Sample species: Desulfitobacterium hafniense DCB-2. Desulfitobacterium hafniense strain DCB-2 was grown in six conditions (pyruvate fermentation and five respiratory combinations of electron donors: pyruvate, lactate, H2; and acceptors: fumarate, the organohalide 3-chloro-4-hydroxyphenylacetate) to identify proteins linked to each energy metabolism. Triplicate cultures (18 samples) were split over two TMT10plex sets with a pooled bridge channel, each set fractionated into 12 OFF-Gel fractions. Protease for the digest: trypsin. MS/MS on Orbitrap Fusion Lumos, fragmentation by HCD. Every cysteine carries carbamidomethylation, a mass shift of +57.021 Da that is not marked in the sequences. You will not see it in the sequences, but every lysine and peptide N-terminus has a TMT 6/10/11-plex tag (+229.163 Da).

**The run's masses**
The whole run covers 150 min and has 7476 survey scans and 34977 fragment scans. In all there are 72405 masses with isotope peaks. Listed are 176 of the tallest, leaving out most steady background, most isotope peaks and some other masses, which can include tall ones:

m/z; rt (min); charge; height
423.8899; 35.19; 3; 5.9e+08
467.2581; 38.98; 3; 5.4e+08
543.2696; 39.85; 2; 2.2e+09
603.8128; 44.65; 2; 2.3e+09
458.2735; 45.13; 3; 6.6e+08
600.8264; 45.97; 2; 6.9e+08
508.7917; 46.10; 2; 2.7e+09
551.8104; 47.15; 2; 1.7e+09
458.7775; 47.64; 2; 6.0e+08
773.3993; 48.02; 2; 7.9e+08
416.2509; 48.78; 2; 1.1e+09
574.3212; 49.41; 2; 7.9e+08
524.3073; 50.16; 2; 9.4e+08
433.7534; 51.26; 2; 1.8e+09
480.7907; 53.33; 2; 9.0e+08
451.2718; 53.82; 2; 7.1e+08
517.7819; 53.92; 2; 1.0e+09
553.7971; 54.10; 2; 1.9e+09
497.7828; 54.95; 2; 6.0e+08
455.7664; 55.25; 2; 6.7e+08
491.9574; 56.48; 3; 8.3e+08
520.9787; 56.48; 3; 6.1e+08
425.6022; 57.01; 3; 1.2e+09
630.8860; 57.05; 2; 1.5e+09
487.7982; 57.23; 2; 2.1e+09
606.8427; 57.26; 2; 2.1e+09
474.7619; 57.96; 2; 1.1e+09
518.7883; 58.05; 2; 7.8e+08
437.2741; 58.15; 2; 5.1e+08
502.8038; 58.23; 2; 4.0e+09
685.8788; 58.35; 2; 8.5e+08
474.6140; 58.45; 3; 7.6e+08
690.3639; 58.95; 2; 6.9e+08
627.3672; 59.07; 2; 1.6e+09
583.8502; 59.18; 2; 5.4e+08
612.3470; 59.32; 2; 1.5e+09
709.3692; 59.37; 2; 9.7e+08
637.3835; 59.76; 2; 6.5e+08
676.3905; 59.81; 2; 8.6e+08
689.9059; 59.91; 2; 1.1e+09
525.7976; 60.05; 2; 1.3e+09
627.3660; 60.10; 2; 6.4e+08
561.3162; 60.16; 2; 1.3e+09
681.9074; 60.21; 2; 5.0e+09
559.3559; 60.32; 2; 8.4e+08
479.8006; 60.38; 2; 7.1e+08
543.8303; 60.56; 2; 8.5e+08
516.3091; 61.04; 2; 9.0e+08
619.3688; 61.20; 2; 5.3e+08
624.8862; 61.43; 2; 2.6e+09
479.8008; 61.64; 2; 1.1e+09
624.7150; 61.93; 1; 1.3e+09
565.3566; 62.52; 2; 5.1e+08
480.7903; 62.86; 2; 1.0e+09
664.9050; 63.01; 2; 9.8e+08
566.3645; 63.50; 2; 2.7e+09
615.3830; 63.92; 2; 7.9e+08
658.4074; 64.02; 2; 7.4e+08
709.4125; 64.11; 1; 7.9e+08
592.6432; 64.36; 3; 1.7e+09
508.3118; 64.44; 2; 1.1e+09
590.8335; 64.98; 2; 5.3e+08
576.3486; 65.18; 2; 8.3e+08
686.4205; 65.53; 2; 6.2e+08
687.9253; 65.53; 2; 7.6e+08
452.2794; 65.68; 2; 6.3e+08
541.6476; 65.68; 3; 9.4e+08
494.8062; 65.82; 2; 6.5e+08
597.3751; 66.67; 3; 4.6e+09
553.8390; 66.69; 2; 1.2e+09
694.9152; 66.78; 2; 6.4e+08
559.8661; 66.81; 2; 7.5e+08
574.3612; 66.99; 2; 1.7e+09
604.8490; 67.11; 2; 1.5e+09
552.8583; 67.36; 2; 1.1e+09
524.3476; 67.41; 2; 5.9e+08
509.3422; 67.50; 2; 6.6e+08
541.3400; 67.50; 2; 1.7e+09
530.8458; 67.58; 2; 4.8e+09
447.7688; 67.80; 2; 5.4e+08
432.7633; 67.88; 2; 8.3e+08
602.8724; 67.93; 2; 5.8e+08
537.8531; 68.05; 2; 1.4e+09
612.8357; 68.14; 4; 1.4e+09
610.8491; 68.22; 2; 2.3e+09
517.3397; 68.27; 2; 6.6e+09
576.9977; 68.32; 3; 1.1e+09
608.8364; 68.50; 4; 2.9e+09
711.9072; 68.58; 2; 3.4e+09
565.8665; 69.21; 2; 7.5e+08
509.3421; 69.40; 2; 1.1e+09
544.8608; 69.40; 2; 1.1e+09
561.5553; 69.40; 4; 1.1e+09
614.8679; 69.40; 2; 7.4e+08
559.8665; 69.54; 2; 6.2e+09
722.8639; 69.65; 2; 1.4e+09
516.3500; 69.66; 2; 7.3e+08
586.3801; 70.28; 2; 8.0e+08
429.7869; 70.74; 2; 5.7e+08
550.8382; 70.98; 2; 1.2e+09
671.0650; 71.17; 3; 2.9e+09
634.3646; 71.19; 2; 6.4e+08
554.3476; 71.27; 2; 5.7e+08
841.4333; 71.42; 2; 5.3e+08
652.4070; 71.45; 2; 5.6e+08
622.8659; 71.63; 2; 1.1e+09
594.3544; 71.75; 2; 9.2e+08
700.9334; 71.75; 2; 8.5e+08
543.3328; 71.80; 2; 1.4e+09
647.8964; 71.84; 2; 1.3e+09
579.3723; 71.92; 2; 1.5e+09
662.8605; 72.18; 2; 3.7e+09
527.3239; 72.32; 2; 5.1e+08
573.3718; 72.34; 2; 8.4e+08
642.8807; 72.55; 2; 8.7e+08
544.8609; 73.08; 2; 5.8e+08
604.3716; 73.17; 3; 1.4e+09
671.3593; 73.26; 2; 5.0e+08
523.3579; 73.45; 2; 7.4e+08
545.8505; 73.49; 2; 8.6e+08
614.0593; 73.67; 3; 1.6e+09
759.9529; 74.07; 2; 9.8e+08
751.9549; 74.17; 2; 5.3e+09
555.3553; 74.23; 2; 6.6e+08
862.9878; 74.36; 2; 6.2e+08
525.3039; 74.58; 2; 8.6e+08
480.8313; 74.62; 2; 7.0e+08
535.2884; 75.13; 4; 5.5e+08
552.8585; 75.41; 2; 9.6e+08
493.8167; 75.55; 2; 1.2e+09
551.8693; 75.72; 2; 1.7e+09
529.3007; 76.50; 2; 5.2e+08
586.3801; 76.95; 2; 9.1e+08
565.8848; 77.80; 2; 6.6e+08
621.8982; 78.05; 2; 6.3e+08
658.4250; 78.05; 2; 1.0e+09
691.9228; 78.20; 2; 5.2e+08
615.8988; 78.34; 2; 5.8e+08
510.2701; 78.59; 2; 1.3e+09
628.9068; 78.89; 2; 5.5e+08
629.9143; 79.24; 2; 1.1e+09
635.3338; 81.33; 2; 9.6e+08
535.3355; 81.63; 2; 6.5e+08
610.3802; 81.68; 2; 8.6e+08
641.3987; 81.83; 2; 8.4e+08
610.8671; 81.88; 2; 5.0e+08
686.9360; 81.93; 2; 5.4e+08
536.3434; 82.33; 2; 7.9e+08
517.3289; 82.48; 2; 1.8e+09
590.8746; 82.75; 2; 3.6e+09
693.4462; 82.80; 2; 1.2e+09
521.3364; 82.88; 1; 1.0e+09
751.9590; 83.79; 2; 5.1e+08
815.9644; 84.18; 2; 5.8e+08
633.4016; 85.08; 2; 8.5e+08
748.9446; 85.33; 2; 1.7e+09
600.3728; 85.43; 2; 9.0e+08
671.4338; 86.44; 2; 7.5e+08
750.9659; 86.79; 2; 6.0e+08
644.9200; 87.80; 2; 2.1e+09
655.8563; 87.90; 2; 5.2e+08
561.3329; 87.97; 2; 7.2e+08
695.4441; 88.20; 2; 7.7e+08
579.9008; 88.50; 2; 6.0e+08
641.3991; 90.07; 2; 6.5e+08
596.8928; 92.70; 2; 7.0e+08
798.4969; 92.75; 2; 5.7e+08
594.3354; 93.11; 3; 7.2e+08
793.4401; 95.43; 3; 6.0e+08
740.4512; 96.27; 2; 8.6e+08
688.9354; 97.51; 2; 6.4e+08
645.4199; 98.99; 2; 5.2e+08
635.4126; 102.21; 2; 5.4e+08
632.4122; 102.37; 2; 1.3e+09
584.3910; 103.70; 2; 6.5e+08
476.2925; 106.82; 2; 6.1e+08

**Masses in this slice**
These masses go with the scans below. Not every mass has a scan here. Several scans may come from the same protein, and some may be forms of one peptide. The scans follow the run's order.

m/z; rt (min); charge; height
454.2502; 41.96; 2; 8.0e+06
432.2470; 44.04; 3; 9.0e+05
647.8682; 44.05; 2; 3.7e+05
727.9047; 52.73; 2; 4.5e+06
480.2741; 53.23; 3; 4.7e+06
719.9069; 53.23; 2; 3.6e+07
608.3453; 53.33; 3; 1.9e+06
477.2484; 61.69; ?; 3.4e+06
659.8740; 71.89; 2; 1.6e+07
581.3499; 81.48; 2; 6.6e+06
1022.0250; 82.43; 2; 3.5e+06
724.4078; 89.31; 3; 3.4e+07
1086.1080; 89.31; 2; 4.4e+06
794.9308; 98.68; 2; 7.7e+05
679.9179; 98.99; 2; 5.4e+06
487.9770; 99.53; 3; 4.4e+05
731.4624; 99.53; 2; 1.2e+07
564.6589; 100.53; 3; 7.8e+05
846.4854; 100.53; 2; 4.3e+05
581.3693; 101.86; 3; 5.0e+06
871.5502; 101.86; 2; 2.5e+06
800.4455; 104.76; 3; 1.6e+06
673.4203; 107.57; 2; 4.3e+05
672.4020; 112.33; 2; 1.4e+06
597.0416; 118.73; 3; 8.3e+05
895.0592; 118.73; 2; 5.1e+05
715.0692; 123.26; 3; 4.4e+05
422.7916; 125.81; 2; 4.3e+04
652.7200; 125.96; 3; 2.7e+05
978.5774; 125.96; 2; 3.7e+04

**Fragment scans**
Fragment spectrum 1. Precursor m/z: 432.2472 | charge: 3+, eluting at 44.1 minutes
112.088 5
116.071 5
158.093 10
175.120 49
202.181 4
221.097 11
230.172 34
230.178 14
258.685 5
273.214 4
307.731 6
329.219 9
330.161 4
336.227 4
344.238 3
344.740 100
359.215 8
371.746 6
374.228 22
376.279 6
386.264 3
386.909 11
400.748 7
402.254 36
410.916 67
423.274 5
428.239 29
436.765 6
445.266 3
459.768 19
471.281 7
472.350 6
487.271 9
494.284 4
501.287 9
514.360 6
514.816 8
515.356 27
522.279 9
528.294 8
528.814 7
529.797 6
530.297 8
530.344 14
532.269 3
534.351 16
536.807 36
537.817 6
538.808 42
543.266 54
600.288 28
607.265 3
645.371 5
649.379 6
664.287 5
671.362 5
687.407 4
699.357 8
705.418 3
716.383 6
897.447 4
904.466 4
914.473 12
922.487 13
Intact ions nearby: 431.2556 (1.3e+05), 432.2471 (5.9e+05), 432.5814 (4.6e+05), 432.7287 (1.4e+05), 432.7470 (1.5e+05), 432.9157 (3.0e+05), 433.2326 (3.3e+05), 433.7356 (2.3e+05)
Fragment ions: 112.09 = imm. R-NH3 | 158.09 = y1-NH3 | 175.12 = y1 | 230.17 = cleaved tag | 336.23 = y4-NH3++ | 344.74 = y4++ | 402.25 = y5++ | 410.92 = precursor-CH4SO+++ | 428.24 = b2-CH4SO | 459.77 = y6++ | 514.36 = int(GVK) | 515.36 = y2-NH3 | 543.27 = b3-CH4SO | 600.29 = b4-CH4SO | 607.27 = b3 | 664.29 = b4 | 699.36 = b5-CH4SO
Assignment: M[+15.9949]DDGVKR [very high]
Protein: Transcriptional regulator, Crp/Fnr family (Dhaf_0714, B8FVZ2)

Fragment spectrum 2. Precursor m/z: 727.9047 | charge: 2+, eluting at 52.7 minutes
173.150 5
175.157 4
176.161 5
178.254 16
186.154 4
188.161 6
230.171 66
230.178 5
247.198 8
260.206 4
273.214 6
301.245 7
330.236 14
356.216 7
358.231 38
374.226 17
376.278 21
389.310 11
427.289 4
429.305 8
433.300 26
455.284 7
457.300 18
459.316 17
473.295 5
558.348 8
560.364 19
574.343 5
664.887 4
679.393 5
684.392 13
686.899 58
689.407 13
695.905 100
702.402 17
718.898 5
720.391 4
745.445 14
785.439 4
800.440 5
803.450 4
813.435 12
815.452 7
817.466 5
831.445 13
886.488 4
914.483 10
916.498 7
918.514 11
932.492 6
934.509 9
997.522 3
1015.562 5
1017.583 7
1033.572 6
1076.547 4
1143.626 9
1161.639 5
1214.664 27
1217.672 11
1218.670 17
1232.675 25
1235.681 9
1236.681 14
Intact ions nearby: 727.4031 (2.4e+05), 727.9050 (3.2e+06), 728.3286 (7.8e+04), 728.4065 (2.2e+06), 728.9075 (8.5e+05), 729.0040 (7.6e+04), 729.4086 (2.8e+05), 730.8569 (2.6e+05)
Fragment ions: 230.17 = cleaved tag | 330.24 = a1 | 358.23 = b1 | 376.28 = y1 | 429.31 = a2 | 457.30 = b2 | 558.35 = b3 | 718.90 = precursor-H2O++ | 815.45 = b5 | 916.50 = b6
Assignment: QVTQETM[+31.9898]K [moderate]
Protein: Tryptophan--tRNA ligase (Dhaf_3426, B8FPL2), if the peptide is right

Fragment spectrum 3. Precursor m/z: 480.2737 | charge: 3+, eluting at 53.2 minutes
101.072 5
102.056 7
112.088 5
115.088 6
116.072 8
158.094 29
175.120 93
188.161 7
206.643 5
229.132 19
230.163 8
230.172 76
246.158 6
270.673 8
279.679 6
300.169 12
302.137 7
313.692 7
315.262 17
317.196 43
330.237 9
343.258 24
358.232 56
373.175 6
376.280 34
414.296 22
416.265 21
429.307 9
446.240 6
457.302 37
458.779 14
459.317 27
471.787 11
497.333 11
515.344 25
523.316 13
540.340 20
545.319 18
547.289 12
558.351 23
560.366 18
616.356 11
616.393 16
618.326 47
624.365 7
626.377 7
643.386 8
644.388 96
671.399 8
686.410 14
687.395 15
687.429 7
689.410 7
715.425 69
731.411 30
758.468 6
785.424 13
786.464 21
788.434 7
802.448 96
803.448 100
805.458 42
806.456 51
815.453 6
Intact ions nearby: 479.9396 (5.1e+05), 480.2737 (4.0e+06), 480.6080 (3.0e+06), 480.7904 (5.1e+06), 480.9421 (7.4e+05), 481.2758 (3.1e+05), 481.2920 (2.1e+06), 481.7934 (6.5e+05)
Fragment ions: 101.07 = imm. Q | 102.06 = imm. E | 230.17 = cleaved tag | 330.24 = a1 | 358.23 = b1 | 376.28 = y1 | 429.31 = a2 | 457.30 = b2 | 459.32 = y2-CH4SO | 523.32 = y2 | 540.34 = b3-H2O | 558.35 = b3 | 560.37 = y3-CH4SO | 624.37 = y3 | 686.41 = b4 | 689.41 = y4-CH4SO | 815.45 = b5
Assignment: QVTQETM[+15.9949]K [very high]
Protein: Tryptophan--tRNA ligase (Dhaf_3426, B8FPL2)

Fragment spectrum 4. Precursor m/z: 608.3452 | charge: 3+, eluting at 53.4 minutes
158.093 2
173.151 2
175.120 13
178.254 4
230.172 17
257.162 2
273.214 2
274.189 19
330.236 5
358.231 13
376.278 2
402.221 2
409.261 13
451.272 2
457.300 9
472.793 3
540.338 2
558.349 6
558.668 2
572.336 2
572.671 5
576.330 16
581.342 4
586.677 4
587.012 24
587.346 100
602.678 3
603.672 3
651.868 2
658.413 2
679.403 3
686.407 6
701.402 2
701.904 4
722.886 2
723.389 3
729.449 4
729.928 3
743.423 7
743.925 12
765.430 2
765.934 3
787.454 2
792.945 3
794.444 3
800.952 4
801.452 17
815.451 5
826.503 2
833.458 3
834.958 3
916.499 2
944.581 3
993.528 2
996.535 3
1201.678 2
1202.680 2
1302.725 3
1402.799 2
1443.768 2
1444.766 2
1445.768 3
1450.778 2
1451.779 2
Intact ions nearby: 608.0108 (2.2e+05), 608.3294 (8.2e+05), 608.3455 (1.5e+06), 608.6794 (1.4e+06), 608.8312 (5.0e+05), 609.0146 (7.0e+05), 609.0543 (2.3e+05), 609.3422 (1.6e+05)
Compared with scan 3, the neutral mass is about 384.21 Da heavier. Recurring here: that scan's b1, b2, b3, b4 and b5.
Fragment ions: 158.09 = y1-NH3 | 175.12 = y1 | 230.17 = cleaved tag | 257.16 = y2-NH3 | 274.19 = y2 | 330.24 = a1 | 358.23 = b1 | 457.30 = b2 | 540.34 = b3-H2O | 558.35 = b3 | 587.01 = precursor-CH4SO+++ | 658.41 = a4 | 686.41 = b4 | 787.45 = a5 | 815.45 = b5 | 916.50 = b6 | 944.58 = y6-CH4SO | 1201.68 = y8-CH4SO | 1202.68 = y8-CH4SO 13C | 1302.73 = y9-CH4SO
Assignment: QVTQETM[+15.9949]KEVR [very high]
Protein: Tryptophan--tRNA ligase (Dhaf_3426, B8FPL2)

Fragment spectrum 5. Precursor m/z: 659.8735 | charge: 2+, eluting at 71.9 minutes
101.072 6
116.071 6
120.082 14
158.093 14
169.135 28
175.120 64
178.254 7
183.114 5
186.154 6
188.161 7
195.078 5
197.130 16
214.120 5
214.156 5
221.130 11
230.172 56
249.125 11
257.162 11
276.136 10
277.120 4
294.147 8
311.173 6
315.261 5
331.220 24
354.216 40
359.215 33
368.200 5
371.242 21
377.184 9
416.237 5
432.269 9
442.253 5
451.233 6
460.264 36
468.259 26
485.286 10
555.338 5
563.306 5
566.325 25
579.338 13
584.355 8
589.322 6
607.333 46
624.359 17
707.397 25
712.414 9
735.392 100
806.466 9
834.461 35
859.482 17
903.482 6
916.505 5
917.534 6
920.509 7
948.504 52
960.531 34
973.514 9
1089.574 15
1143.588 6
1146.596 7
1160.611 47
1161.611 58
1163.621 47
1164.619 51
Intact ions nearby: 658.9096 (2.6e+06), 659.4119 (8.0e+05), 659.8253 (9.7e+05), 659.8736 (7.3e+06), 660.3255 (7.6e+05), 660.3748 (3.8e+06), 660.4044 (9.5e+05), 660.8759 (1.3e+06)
Fragment ions: 101.07 = imm. Q | 120.08 = imm. F | 158.09 = y1-NH3 | 169.14 = int(PV-CO) | 175.12 = y1 | 197.13 = int(PV) | 214.12 = int(VN) | 221.13 = int(TF-CO) | 230.17 = cleaved tag | 249.13 = int(TF) | 257.16 = y2-NH3 | 276.14 = int(FQ) | 311.17 = int(VNP) | 331.22 = a1 | 354.22 = y3-NH3 | 359.22 = b1 | 371.24 = y3 | 377.18 = int(TFQ) | 432.27 = a2 | 442.25 = b2-H2O | 460.26 = b2 | 468.26 = y4-NH3 | 485.29 = y4 | 579.34 = a3 | 584.36 = y5 | 589.32 = b3-H2O | 607.33 = b3 | 707.40 = a4 | 712.41 = y6 | 735.39 = b4 | 806.47 = a5 | 834.46 = b5 | 859.48 = y7 | 920.51 = a6 | 948.50 = b6 | 960.53 = y8
Assignment: ETFQVNPVR [very high]
Protein: Type I-B CRISPR-associated protein Cas8b/Csh1 (Dhaf_3939, B8FSG5)

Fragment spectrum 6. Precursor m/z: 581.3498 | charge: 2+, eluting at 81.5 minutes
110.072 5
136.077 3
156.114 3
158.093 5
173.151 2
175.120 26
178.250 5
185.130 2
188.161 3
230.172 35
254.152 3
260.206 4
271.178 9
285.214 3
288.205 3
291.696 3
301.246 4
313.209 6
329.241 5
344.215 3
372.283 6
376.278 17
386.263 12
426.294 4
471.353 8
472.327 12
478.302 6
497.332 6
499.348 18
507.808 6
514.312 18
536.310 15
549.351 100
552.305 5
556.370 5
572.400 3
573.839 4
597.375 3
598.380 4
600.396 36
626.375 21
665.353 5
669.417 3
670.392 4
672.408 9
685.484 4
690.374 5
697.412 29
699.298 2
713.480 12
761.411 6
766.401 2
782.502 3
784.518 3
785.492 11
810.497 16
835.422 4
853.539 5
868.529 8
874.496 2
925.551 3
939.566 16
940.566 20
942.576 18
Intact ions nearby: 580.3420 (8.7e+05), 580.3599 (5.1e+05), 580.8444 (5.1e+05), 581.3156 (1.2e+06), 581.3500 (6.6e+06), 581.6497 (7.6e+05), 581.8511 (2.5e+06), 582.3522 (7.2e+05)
Fragment ions: 158.09 = y1-NH3 | 175.12 = y1 | 230.17 = cleaved tag | 271.18 = y2-NH3 | 288.21 = y2 | 426.29 = b2-CH4SO | 472.33 = y4 | 497.33 = b3-CH4SO | 549.35 = precursor-CH4SO++ | 626.38 = b4-CH4SO | 672.41 = y6 | 690.37 = b4 | 697.41 = b5-CH4SO | 761.41 = b5 | 785.49 = y7 | 810.50 = b6-CH4SO | 874.50 = b6
Assignment: M[+15.9949]LAEAIIR [high]
Protein: Type I-B CRISPR-associated protein Cas8b/Csh1 (Dhaf_3939, B8FSG5)

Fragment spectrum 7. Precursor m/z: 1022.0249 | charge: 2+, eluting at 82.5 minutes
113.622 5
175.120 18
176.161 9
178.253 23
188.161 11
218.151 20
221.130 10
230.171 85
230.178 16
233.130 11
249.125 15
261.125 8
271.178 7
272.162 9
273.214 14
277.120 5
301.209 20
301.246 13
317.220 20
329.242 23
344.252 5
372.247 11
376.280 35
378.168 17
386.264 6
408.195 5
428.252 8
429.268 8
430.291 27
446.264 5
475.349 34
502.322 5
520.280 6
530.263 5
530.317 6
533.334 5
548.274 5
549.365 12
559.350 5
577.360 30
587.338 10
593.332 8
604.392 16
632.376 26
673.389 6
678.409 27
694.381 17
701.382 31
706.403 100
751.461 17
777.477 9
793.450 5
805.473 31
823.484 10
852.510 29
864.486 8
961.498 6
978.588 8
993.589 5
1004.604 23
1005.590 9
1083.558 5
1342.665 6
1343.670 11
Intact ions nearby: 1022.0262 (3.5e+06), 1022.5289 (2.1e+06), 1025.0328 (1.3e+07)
Fragment ions: 175.12 = y1 | 230.17 = cleaved tag | 271.18 = y2-NH3 | 273.21 = a1 | 301.21 = b1 | 344.25 = a2 | 372.25 = b2 | 429.27 = b3 | 502.32 = a4 | 530.32 = b4 | 587.34 = b5 | 632.38 = y6 | 673.39 = a6 | 701.38 = b6 | 961.50 = b8 | 1342.67 = y12
Assignment: AAGTGNPYFSTDTTAALR [very high]
Protein: Uridylate kinase (pyrH, Q24UF9)

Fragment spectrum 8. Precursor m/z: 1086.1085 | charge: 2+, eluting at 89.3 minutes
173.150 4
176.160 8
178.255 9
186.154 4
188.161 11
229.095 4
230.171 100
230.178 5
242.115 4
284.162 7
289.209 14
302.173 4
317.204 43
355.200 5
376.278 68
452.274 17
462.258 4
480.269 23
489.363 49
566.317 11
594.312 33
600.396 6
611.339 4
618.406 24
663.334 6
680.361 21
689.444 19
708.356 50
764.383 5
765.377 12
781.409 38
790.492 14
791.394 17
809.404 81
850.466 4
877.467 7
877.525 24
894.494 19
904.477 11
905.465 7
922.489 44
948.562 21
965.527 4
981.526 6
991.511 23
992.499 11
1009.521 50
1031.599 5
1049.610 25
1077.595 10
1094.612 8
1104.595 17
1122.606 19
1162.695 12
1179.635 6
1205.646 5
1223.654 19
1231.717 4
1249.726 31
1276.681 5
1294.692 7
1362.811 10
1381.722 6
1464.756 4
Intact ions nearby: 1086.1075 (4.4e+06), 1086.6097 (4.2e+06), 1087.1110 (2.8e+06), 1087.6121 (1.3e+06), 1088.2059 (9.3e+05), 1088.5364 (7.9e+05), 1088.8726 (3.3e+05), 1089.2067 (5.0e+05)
Fragment ions: 229.10 = int(NN) | 230.17 = cleaved tag | 284.16 = int(TIS-H2O) | 289.21 = a1 | 302.17 = int(TIS) | 317.20 = b1 | 376.28 = y1 | 452.27 = a2 | 462.26 = b2-H2O | 480.27 = b2 | 489.36 = y2 | 566.32 = a3 | 594.31 = b3 | 600.40 = y3-H2O | 618.41 = y3 | 680.36 = a4 | 689.44 = y4 | 708.36 = b4 | 781.41 = a5 | 790.49 = y5 | 791.39 = b5-H2O | 809.40 = b5 | 877.53 = y6 | 894.49 = a6 | 904.48 = b6-H2O | 905.47 = b6-NH3 | 922.49 = b6 | 948.56 = y7 | 981.53 = a7 | 991.51 = b7-H2O | 992.50 = b7-NH3 | 1009.52 = b7 | 1031.60 = y8-H2O | 1049.61 = y8 | 1077.60 = precursor-NH3++ | 1094.61 = a8 | 1104.60 = b8-H2O | 1122.61 = b8 | 1162.70 = y9 | 1205.65 = b9-H2O | 1223.65 = b9 | 1231.72 = y10-H2O | 1249.73 = y10 | 1276.68 = b10-H2O | 1294.69 = b10 | 1362.81 = y11 | 1381.72 = b11 | 1464.76 = b12-H2O
Assignment: SYNNTISLTASTAEIK [very high]
Protein: Tryptophan--tRNA ligase (Dhaf_3426, B8FPL2)

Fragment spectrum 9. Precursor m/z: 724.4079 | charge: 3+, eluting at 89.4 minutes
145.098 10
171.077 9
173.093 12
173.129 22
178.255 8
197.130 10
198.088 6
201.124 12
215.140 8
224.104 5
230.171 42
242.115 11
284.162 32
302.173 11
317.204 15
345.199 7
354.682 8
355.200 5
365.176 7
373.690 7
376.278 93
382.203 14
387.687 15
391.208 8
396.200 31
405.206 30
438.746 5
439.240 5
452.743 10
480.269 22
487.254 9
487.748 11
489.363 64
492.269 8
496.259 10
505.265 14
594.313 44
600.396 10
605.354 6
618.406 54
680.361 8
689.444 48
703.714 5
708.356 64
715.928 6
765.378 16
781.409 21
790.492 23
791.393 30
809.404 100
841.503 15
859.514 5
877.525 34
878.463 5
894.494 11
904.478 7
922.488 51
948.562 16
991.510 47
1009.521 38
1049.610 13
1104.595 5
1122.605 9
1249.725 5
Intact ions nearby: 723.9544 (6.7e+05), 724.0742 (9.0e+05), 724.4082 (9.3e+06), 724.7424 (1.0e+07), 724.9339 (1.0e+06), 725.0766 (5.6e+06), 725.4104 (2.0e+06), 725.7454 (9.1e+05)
The same neutral mass as scan 8, in a different charge state and at about the same time. Recurring here: that scan's y2, y3, y4, y5, y6, y7, y8 and y10.
Fragment ions: 145.10 = int(TA-CO) | 173.09 = int(TA) | 173.13 = int(IS-CO) | 197.13 = int(TI-H2O) | 201.12 = int(IS) | 215.14 = int(TI) | 230.17 = cleaved tag | 284.16 = int(TIS-H2O) | 302.17 = int(TIS) | 317.20 = b1 | 376.28 = y1 | 480.27 = b2 | 489.36 = y2 | 594.31 = b3 | 600.40 = y3-H2O | 618.41 = y3 | 680.36 = a4 | 689.44 = y4 | 708.36 = b4 | 781.41 = a5 | 790.49 = y5 | 791.39 = b5-H2O | 809.40 = b5 | 859.51 = y6-H2O | 877.53 = y6 | 894.49 = a6 | 904.48 = b6-H2O | 922.49 = b6 | 948.56 = y7 | 991.51 = b7-H2O | 1009.52 = b7 | 1049.61 = y8 | 1104.60 = b8-H2O | 1122.61 = b8 | 1249.73 = y10
Assignment: SYNNTISLTASTAEIK [very high]
Protein: Tryptophan--tRNA ligase (Dhaf_3426, B8FPL2)

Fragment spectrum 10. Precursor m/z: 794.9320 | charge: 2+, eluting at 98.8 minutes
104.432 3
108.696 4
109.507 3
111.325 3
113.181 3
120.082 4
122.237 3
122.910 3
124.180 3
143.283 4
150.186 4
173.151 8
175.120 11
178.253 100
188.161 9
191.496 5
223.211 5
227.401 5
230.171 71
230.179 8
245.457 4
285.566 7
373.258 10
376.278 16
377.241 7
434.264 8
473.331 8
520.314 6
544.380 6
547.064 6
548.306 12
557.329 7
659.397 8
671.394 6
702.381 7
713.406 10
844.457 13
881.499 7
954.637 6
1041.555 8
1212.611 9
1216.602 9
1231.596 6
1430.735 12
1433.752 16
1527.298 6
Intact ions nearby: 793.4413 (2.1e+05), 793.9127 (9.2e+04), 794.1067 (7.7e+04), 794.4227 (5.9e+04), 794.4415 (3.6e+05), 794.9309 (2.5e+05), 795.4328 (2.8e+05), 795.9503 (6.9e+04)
Fragment ions: 120.08 = imm. F | 175.12 = y1 | 230.17 = cleaved tag | 373.26 = y3 | 377.24 = b1 | 434.26 = b2 | 520.31 = a3 | 548.31 = b3 | 702.38 = b5 | 844.46 = b7 | 1041.56 = y10 | 1212.61 = y12 | 1216.60 = b10
Assignment: FGNPGAAWADVVR [moderate]
Protein: ABC transporter, CydDC cysteine exporter (CydDC-E) family, permease/ATP-binding protein CydD (Dhaf_1312, B8G250), if the peptide is right

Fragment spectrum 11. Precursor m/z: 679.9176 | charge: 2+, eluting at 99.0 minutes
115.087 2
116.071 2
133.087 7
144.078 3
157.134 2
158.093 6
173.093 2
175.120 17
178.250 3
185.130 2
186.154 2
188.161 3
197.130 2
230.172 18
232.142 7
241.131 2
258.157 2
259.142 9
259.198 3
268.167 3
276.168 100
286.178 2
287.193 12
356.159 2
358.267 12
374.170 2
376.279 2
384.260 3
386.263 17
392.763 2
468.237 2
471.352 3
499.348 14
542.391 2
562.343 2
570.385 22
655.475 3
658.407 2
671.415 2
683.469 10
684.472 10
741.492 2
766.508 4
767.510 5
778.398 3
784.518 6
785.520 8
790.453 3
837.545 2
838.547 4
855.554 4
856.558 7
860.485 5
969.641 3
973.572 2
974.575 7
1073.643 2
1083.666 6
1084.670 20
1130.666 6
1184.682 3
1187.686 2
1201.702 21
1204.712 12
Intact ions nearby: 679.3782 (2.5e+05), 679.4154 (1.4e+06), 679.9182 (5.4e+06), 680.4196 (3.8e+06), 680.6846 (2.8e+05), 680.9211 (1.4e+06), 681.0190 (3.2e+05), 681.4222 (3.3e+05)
Fragment ions: 157.13 = int(LA-CO) | 158.09 = y1-NH3 | 173.09 = int(TA) | 175.12 = y1 | 185.13 = int(LA) | 230.17 = cleaved tag | 258.16 = y2-H2O | 259.14 = y2-NH3 | 259.20 = a1 | 268.17 = int(ALT-H2O) | 276.17 = y2 | 286.18 = int(ALT) | 287.19 = b1 | 358.27 = a2 | 374.17 = y3-NH3 | 386.26 = b2 | 471.35 = a3 | 499.35 = b3 | 542.39 = a4 | 570.39 = b4 | 655.48 = a5 | 683.47 = b5 | 766.51 = b6-H2O | 784.52 = b6 | 837.55 = b7-H2O | 855.55 = b7 | 860.49 = y8 | 973.57 = y9 | 1083.67 = b9
Assignment: GVLALTALDTR [very high]
Protein: Extracellular solute-binding protein family 1 (Dhaf_4723, B8FYW6)

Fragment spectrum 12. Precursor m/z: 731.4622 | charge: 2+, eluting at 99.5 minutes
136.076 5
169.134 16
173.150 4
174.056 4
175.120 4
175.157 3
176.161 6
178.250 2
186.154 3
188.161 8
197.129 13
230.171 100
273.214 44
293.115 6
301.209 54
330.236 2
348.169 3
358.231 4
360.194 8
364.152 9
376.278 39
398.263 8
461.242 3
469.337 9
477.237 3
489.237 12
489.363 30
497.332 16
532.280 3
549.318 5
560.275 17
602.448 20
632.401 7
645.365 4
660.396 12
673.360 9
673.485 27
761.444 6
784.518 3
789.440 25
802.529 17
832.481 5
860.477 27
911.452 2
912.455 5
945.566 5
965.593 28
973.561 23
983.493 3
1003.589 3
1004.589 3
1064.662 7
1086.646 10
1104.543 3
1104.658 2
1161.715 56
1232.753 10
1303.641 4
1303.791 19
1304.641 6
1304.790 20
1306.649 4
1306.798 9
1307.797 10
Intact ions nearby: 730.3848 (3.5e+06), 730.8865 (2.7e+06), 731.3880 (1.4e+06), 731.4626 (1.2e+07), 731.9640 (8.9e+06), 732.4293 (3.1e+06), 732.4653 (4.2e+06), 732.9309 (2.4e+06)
Fragment ions: 136.08 = imm. Y | 169.13 = int(PV-CO) | 197.13 = int(PV) | 230.17 = cleaved tag | 273.21 = a1 | 293.12 = int(YE) | 301.21 = b1 | 360.19 = int(PVY) | 364.15 = int(YEA) | 376.28 = y1 | 398.26 = b2 | 469.34 = a3 | 477.24 = int(YEAL) | 489.24 = int(PVYE) | 489.36 = y2 | 497.33 = b3 | 560.28 = int(PVYEA) | 602.45 = y3 | 632.40 = a4 | 660.40 = b4 | 673.36 = int(PVYEAL) | 673.49 = y4 | 761.44 = a5 | 784.52 = y5-H2O | 789.44 = b5 | 802.53 = y5 | 832.48 = a6 | 860.48 = b6 | 945.57 = a7 | 965.59 = y6 | 973.56 = b7 | 1064.66 = y7 | 1086.65 = b8 | 1161.72 = y8
Assignment: APVYEALLK [very high]
Protein: Orn/Lys/Arg decarboxylase major region (Dhaf_0181, B8FZG6)

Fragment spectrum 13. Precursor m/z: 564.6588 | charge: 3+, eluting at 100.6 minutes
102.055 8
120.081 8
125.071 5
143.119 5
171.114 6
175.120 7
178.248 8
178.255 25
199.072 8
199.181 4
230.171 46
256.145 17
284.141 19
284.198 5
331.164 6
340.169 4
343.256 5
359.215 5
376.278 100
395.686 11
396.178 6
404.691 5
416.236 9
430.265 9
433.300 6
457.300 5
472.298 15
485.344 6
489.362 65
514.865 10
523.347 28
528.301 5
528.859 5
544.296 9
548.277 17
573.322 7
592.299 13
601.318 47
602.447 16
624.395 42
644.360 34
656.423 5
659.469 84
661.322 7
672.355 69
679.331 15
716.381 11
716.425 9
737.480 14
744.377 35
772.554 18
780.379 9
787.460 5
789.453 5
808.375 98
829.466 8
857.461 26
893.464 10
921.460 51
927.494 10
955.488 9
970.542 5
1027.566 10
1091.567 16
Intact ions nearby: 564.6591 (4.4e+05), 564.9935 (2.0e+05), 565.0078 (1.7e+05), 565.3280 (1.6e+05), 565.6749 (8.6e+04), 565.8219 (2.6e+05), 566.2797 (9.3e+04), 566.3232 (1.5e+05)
Fragment ions: 102.06 = imm. E | 120.08 = imm. F | 230.17 = cleaved tag | 376.28 = y1 | 416.24 = b2 | 523.35 = y2 | 544.30 = b3 | 573.32 = a4 | 601.32 = b4 | 624.40 = y3 | 644.36 = a5 | 672.36 = b5 | 737.48 = y4 | 927.49 = a7 | 955.49 = b7
Assignment: GEQGAPWLTFK [very high]
Protein: ABC transporter, CydDC cysteine exporter (CydDC-E) family, permease/ATP-binding protein CydD (Dhaf_1312, B8G250)

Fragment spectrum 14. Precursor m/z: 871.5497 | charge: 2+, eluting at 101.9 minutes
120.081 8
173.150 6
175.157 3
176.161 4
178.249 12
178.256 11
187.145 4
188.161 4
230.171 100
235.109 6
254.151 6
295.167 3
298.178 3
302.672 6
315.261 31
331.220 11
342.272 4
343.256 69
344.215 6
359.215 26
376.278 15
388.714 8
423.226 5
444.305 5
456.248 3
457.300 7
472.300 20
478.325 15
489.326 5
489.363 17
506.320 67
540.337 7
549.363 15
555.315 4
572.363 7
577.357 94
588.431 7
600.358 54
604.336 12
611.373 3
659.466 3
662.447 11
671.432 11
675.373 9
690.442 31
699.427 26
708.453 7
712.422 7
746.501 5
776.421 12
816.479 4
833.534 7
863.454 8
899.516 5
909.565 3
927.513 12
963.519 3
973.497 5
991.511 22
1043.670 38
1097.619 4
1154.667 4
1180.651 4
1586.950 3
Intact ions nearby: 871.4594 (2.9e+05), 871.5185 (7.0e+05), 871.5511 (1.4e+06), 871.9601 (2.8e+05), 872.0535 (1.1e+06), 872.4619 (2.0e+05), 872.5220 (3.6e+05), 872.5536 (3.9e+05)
Fragment ions: 230.17 = cleaved tag | 298.18 = int(PIS) | 331.22 = a1 | 359.22 = b1 | 376.28 = y1 | 444.31 = a2 | 456.25 = int(PISSA) | 472.30 = b2 | 489.36 = y2 | 555.32 = int(PISSAV) | 572.36 = a3 | 588.43 = y3 | 600.36 = b3 | 659.47 = y4 | 671.43 = a4 | 699.43 = b4 | 746.50 = y5 | 833.53 = y6 | 909.57 = b6 | 1043.67 = y8 | 1154.67 = b9
Assignment: EIQVPISSAVLK [very high]
Protein: Type I-B CRISPR-associated protein Cas8b/Csh1 (Dhaf_3939, B8FSG5)

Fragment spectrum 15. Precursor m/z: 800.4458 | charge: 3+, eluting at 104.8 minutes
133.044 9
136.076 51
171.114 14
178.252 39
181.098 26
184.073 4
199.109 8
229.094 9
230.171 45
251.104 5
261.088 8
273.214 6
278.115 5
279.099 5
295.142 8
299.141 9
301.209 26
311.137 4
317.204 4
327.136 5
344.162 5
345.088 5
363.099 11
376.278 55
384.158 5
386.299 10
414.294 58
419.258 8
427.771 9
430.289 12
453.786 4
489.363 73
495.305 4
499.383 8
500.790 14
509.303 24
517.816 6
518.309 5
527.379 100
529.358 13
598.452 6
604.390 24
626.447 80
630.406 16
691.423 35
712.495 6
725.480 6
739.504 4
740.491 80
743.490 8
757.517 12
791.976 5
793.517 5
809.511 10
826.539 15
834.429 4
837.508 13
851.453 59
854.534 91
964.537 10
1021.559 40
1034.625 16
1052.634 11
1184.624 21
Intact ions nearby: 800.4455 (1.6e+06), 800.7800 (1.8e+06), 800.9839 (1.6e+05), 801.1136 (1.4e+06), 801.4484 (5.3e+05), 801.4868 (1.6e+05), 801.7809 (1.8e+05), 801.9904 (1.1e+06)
Fragment ions: 133.04 = imm. C(cam) | 136.08 = imm. Y | 171.11 = int(GI) | 181.10 = int(PT-H2O) | 199.11 = int(PT) | 229.09 = int(NN) | 230.17 = cleaved tag | 273.21 = a1 | 299.14 = int(YY-CO) | 301.21 = b1 | 327.14 = int(YY) | 345.09 = int(CSD-H2O) | 363.10 = int(CSD) | 376.28 = y1 | 384.16 = int(YYG) | 386.30 = a2 | 414.29 = b2 | 489.36 = y2 | 499.38 = a3 | 527.38 = b3 | 598.45 = a4 | 604.39 = y3 | 626.45 = b4 | 691.42 = y4 | 712.50 = a5 | 740.49 = b5 | 826.54 = a6 | 834.43 = y5-NH3 | 837.51 = b6-NH3 | 851.45 = y5 | 854.53 = b6 | 964.54 = y6 | 1021.56 = y7 | 1034.63 = b8-H2O | 1052.63 = b8 | 1184.62 = y8
Assignment: AILVNNPTYYGICSDLK [very high]
Protein: Orn/Lys/Arg decarboxylase major region (Dhaf_0181, B8FZG6)

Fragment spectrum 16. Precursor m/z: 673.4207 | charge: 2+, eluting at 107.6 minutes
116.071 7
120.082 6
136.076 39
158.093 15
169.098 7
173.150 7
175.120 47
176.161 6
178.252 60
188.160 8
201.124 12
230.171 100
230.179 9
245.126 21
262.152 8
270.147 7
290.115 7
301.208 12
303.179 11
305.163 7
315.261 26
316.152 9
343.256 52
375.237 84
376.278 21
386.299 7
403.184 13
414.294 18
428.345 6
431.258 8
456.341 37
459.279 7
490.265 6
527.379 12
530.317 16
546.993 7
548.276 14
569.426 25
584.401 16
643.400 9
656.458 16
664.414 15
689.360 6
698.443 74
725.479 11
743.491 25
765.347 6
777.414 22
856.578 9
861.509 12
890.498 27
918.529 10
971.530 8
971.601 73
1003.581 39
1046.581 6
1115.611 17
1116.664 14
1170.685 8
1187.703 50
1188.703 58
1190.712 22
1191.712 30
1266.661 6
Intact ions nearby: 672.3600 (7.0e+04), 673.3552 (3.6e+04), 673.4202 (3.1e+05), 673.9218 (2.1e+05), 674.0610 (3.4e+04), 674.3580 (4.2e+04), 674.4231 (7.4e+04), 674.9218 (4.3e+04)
Fragment ions: 158.09 = y1-NH3 | 175.12 = y1 | 201.12 = int(LS) | 230.17 = cleaved tag | 245.13 = y2-NH3 | 262.15 = y2 | 315.26 = a1 | 316.15 = int(SLD) | 343.26 = b1 | 375.24 = y3 | 403.18 = int(SSLD) | 428.35 = a2 | 456.34 = b2 | 490.27 = y4 | 569.43 = b3 | 656.46 = b4 | 664.41 = precursor-H2O++ | 725.48 = b5-H2O | 743.49 = b5 | 777.41 = y7 | 856.58 = b6 | 890.50 = y8 | 971.60 = b7 | 1003.58 = y9
Assignment: LLLSSLDISR [very high]
Protein: Orn/Lys/Arg decarboxylase major region (Dhaf_0181, B8FZG6)

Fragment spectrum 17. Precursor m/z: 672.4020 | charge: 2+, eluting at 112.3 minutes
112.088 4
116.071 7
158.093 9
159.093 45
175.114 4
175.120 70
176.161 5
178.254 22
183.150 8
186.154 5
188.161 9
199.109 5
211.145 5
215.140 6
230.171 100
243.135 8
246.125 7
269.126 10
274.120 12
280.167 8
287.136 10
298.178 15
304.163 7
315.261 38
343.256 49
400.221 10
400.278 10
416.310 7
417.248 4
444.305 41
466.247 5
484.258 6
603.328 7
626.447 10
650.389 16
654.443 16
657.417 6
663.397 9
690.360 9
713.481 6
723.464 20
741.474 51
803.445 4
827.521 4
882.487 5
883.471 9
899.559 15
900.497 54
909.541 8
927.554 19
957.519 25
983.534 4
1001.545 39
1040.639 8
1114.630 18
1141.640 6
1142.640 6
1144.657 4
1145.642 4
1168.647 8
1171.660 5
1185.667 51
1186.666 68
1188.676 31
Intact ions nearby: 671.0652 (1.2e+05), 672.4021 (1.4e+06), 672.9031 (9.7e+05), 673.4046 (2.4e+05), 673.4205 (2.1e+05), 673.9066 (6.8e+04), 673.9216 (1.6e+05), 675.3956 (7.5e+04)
Fragment ions: 112.09 = imm. R-NH3 | 158.09 = y1-NH3 | 159.09 = imm. W | 175.12 = y1 | 183.15 = int(PL-CO) | 199.11 = int(TP) | 211.15 = int(PL) | 215.14 = int(LE-CO) | 230.17 = cleaved tag | 243.14 = int(LE) | 246.13 = int(SW-CO) | 274.12 = int(SW) | 280.17 = int(PLS-H2O) | 287.14 = y2-NH3 | 298.18 = int(PLS) | 304.16 = y2 | 315.26 = a1 | 343.26 = b1 | 400.22 = y3-NH3 | 416.31 = a2 | 417.25 = y3 | 444.31 = b2 | 484.26 = int(PLSW) | 603.33 = y4 | 626.45 = a4 | 654.44 = b4 | 663.40 = precursor-H2O++ | 690.36 = y5 | 713.48 = a5 | 723.46 = b5-H2O | 741.47 = b5 | 803.45 = y6 | 882.49 = y7-H2O | 883.47 = y7-NH3 | 899.56 = a6 | 900.50 = y7 | 909.54 = b6-H2O | 927.55 = b6 | 983.53 = y8-H2O | 1001.55 = y8 | 1040.64 = b7
Assignment: ITPLSWLER [very high]
Protein: Tryptophan--tRNA ligase (Dhaf_3426, B8FPL2)

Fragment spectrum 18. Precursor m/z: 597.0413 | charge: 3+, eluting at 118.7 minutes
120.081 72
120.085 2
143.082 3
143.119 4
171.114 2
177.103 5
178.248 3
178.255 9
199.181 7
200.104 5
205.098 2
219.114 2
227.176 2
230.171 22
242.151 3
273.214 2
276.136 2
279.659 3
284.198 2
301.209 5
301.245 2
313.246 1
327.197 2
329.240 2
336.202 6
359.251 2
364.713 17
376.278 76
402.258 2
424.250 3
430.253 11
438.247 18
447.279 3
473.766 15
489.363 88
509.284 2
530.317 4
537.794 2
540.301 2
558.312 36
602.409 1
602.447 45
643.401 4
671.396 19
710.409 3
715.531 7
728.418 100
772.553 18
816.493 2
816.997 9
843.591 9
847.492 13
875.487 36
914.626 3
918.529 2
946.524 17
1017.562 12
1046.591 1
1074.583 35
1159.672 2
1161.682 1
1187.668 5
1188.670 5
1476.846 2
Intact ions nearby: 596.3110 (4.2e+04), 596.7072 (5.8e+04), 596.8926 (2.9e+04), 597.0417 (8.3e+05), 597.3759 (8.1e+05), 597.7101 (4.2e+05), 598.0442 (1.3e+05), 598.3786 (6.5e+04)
Fragment ions: 120.08 = imm. F | 143.08 = int(AA) | 143.12 = int(LG-CO) | 171.11 = int(LG) | 177.10 = int(GF-CO) | 199.18 = int(LL-CO) | 200.10 = int(AAG) | 205.10 = int(GF) | 219.11 = int(FA) | 227.18 = int(LL) | 230.17 = cleaved tag | 242.15 = int(QL) | 273.21 = a1 | 276.14 = int(GFA) | 284.20 = int(GLL) | 301.21 = b1 | 359.25 = y1-NH3 | 376.28 = y1 | 402.26 = a2 | 430.25 = b2 | 489.36 = y2 | 530.32 = a3 | 540.30 = b3-H2O | 558.31 = b3 | 602.45 = y3 | 643.40 = a4 | 671.40 = b4 | 710.41 = b5-H2O | 715.53 = y4 | 728.42 = b5 | 772.55 = y5 | 843.59 = y6 | 847.49 = a6 | 875.49 = b6 | 914.63 = y7 | 918.53 = a7 | 946.52 = b7 | 1017.56 = b8 | 1046.59 = a9 | 1074.58 = b9 | 1159.67 = a10 | 1187.67 = b10 | 1188.67 = b10 13C
Assignment: AEQLGFAAGLLLK [very high]
Protein: Type I-B CRISPR-associated protein Cas8b/Csh1 (Dhaf_3939, B8FSG5)

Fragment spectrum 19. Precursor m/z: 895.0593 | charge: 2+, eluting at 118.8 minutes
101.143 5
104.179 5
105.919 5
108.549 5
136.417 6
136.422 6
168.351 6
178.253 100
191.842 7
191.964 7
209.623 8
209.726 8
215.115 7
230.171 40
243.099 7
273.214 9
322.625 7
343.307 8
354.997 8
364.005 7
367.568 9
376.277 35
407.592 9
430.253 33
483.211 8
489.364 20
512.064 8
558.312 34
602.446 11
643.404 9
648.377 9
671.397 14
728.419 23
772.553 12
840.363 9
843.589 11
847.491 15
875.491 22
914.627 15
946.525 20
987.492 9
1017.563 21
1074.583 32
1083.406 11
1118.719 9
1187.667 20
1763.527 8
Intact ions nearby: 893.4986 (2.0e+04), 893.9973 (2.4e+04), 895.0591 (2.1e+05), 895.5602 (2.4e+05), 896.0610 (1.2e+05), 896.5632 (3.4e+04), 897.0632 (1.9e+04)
The same neutral mass as scan 18, in a different charge state and at about the same time. Shared peaks include scan 18's b9, b10, y1, y2, y3, y5, y6 and y7.
Fragment ions: 230.17 = cleaved tag | 273.21 = a1 | 376.28 = y1 | 430.25 = b2 | 489.36 = y2 | 558.31 = b3 | 602.45 = y3 | 643.40 = a4 | 671.40 = b4 | 728.42 = b5 | 772.55 = y5 | 843.59 = y6 | 847.49 = a6 | 875.49 = b6 | 914.63 = y7 | 946.53 = b7 | 1017.56 = b8 | 1074.58 = b9 | 1118.72 = y9 | 1187.67 = b10
Assignment: AEQLGFAAGLLLK [very high]
Protein: Type I-B CRISPR-associated protein Cas8b/Csh1 (Dhaf_3939, B8FSG5)

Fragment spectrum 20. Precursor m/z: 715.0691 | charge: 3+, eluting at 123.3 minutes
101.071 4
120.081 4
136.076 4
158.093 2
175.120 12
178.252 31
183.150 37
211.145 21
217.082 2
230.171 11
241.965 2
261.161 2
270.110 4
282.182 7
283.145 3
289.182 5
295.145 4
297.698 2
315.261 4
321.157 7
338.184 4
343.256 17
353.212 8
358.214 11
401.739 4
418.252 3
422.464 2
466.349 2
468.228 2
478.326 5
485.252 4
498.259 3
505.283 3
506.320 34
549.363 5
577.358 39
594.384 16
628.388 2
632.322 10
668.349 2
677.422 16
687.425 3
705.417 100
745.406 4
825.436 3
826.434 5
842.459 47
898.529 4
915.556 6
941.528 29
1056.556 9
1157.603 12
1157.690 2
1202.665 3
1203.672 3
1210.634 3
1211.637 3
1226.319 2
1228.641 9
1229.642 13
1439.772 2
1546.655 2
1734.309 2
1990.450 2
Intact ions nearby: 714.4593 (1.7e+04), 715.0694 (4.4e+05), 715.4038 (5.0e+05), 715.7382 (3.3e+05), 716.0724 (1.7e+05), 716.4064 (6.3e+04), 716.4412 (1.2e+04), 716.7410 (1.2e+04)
Fragment ions: 101.07 = imm. Q | 120.08 = imm. F | 136.08 = imm. Y | 158.09 = y1-NH3 | 175.12 = y1 | 183.15 = int(PL-CO) | 211.15 = int(PL) | 217.08 = int(TD) | 230.17 = cleaved tag | 261.16 = int(LF) | 282.18 = int(PLA) | 295.15 = int(FF) | 315.26 = a1 | 321.16 = y2-NH3 | 338.18 = y2 | 343.26 = b1 | 358.21 = int(PLF) | 468.23 = y3-NH3 | 478.33 = a2 | 485.25 = y3 | 498.26 = int(PLATD) | 505.28 = int(PLFF) | 506.32 = b2 | 549.36 = a3 | 577.36 = b3 | 632.32 = y4 | 668.35 = int(PLFFY) | 677.42 = a4 | 705.42 = b4 | 745.41 = y5 | 825.44 = y6-NH3 | 842.46 = y6 | 898.53 = b6-NH3 | 915.56 = b6 | 941.53 = y7 | 1056.56 = y8 | 1157.60 = y9 | 1202.67 = b9 | 1203.67 = b9 13C | 1210.63 = y10-H2O | 1211.64 = y10-H2O 13C | 1228.64 = y10 | 1229.64 = y10 13C
Assignment: LYAQPLATDVPLFFYR [very high]
Protein: Extracellular solute-binding protein family 1 (Dhaf_4723, B8FYW6)

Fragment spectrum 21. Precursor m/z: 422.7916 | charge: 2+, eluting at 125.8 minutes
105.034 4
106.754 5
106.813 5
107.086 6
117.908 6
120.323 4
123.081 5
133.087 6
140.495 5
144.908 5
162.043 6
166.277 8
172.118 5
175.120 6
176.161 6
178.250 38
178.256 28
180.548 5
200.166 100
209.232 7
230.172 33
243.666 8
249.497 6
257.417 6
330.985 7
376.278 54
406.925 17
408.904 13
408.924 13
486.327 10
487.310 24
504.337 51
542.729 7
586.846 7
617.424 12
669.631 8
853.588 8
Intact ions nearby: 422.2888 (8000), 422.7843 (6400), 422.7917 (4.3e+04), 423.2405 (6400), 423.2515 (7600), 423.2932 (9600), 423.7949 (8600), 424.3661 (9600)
Fragment ions: no ion series assigned
Assignment: unknown

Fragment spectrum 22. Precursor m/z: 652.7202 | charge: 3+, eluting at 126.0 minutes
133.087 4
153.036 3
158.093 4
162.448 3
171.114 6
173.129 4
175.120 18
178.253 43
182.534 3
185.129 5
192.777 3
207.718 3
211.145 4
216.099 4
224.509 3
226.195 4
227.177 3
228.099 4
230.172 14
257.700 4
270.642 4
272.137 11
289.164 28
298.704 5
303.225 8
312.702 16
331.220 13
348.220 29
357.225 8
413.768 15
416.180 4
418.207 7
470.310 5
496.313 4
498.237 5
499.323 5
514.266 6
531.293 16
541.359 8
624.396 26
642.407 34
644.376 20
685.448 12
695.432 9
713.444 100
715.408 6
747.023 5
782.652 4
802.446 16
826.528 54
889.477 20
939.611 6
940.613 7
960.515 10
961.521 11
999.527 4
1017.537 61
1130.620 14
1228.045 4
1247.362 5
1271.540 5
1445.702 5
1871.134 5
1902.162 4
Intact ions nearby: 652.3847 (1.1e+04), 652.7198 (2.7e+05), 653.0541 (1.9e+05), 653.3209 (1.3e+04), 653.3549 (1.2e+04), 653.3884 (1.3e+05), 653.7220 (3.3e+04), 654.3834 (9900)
Fragment ions: 158.09 = y1-NH3 | 171.11 = int(LG) | 175.12 = y1 | 185.13 = int(AI) | 211.15 = int(PL) | 216.10 = int(GAS) | 227.18 = int(IL) | 230.17 = cleaved tag | 272.14 = y2-NH3 | 289.16 = y2 | 303.23 = a1 | 331.22 = b1 | 418.21 = y3 | 496.31 = int(PLTAI) | 514.27 = y4-NH3 | 531.29 = y4 | 541.36 = b3 | 624.40 = b4-H2O | 642.41 = b4 | 644.38 = y5 | 685.45 = a5 | 695.43 = b5-H2O | 713.44 = b5 | 715.41 = y6 | 802.45 = y7 | 826.53 = b6 | 889.48 = y8 | 939.61 = b7 | 940.61 = b7 13C | 960.52 = y9 | 961.52 = y9 13C | 999.53 = y10-H2O | 1017.54 = y10 | 1130.62 = y11
Assignment: TPLTAILGASSALLENR [very high]
Protein: histidine kinase (Dhaf_4625, B8FXM5)

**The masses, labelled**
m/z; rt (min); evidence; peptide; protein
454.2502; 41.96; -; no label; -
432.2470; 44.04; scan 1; M[+15.9949]DDGVKR; Transcriptional regulator, Crp/Fnr family (B8FVZ2)
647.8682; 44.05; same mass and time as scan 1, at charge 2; M[+15.9949]DDGVKR; Transcriptional regulator, Crp/Fnr family (B8FVZ2)
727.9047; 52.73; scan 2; QVTQETM[+31.9898]K (uncertain); Tryptophan--tRNA ligase (B8FPL2), if the peptide is right
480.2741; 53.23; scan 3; QVTQETM[+15.9949]K; Tryptophan--tRNA ligase (B8FPL2)
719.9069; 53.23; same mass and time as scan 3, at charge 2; QVTQETM[+15.9949]K; Tryptophan--tRNA ligase (B8FPL2)
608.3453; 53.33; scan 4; QVTQETM[+15.9949]KEVR; Tryptophan--tRNA ligase (B8FPL2)
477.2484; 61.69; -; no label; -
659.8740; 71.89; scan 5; ETFQVNPVR; Type I-B CRISPR-associated protein Cas8b/Csh1 (B8FSG5)
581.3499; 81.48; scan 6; M[+15.9949]LAEAIIR; Type I-B CRISPR-associated protein Cas8b/Csh1 (B8FSG5)
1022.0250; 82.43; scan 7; AAGTGNPYFSTDTTAALR; pyrH
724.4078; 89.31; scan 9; SYNNTISLTASTAEIK; Tryptophan--tRNA ligase (B8FPL2)
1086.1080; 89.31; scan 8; SYNNTISLTASTAEIK; Tryptophan--tRNA ligase (B8FPL2)
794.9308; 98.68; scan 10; FGNPGAAWADVVR (uncertain); ABC transporter, CydDC cysteine exporter (CydDC-E) family, permease/ATP-binding protein CydD (B8G250), if the peptide is right
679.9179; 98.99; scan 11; GVLALTALDTR; Extracellular solute-binding protein family 1 (B8FYW6)
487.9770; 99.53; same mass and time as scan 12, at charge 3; APVYEALLK; Orn/Lys/Arg decarboxylase major region (B8FZG6)
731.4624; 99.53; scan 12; APVYEALLK; Orn/Lys/Arg decarboxylase major region (B8FZG6)
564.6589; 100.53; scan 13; GEQGAPWLTFK; ABC transporter, CydDC cysteine exporter (CydDC-E) family, permease/ATP-binding protein CydD (B8G250)
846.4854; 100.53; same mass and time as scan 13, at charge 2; GEQGAPWLTFK; ABC transporter, CydDC cysteine exporter (CydDC-E) family, permease/ATP-binding protein CydD (B8G250)
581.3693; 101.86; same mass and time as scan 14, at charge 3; EIQVPISSAVLK; Type I-B CRISPR-associated protein Cas8b/Csh1 (B8FSG5)
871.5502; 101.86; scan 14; EIQVPISSAVLK; Type I-B CRISPR-associated protein Cas8b/Csh1 (B8FSG5)
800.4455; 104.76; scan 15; AILVNNPTYYGICSDLK; Orn/Lys/Arg decarboxylase major region (B8FZG6)
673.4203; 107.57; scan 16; LLLSSLDISR; Orn/Lys/Arg decarboxylase major region (B8FZG6)
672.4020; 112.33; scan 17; ITPLSWLER; Tryptophan--tRNA ligase (B8FPL2)
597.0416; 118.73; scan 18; AEQLGFAAGLLLK; Type I-B CRISPR-associated protein Cas8b/Csh1 (B8FSG5)
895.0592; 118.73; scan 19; AEQLGFAAGLLLK; Type I-B CRISPR-associated protein Cas8b/Csh1 (B8FSG5)
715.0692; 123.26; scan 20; LYAQPLATDVPLFFYR; Extracellular solute-binding protein family 1 (B8FYW6)
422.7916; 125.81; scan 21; no label; -
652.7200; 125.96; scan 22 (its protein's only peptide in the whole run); TPLTAILGASSALLENR; histidine kinase (B8FXM5) (rests on one peptide)
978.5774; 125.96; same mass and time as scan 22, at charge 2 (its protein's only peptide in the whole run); TPLTAILGASSALLENR; histidine kinase (B8FXM5) (rests on one peptide)

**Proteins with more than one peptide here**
- Scans 3, 4, 8, 9 and 17: 4 peptides of Tryptophan--tRNA ligase (Dhaf_3426, B8FPL2). These scans cover residues 97-105, 200-215 and 310-320 of its 326 residues. Scan 2 may belong here too.
- Scans 5, 6, 14, 18 and 19: 4 peptides of Type I-B CRISPR-associated protein Cas8b/Csh1 (Dhaf_3939, B8FSG5). These scans cover residues 1-8, 69-77, 297-308 and 557-569 of its 685 residues.
- Scans 11 and 20: 2 peptides of Extracellular solute-binding protein family 1 (Dhaf_4723, B8FYW6). These scans cover residues 141-156 and 174-184 of its 395 residues.
- Scans 12, 15 and 16: 3 peptides of Orn/Lys/Arg decarboxylase major region (Dhaf_0181, B8FZG6). These scans cover residues 9-17, 165-181 and 265-274 of its 483 residues.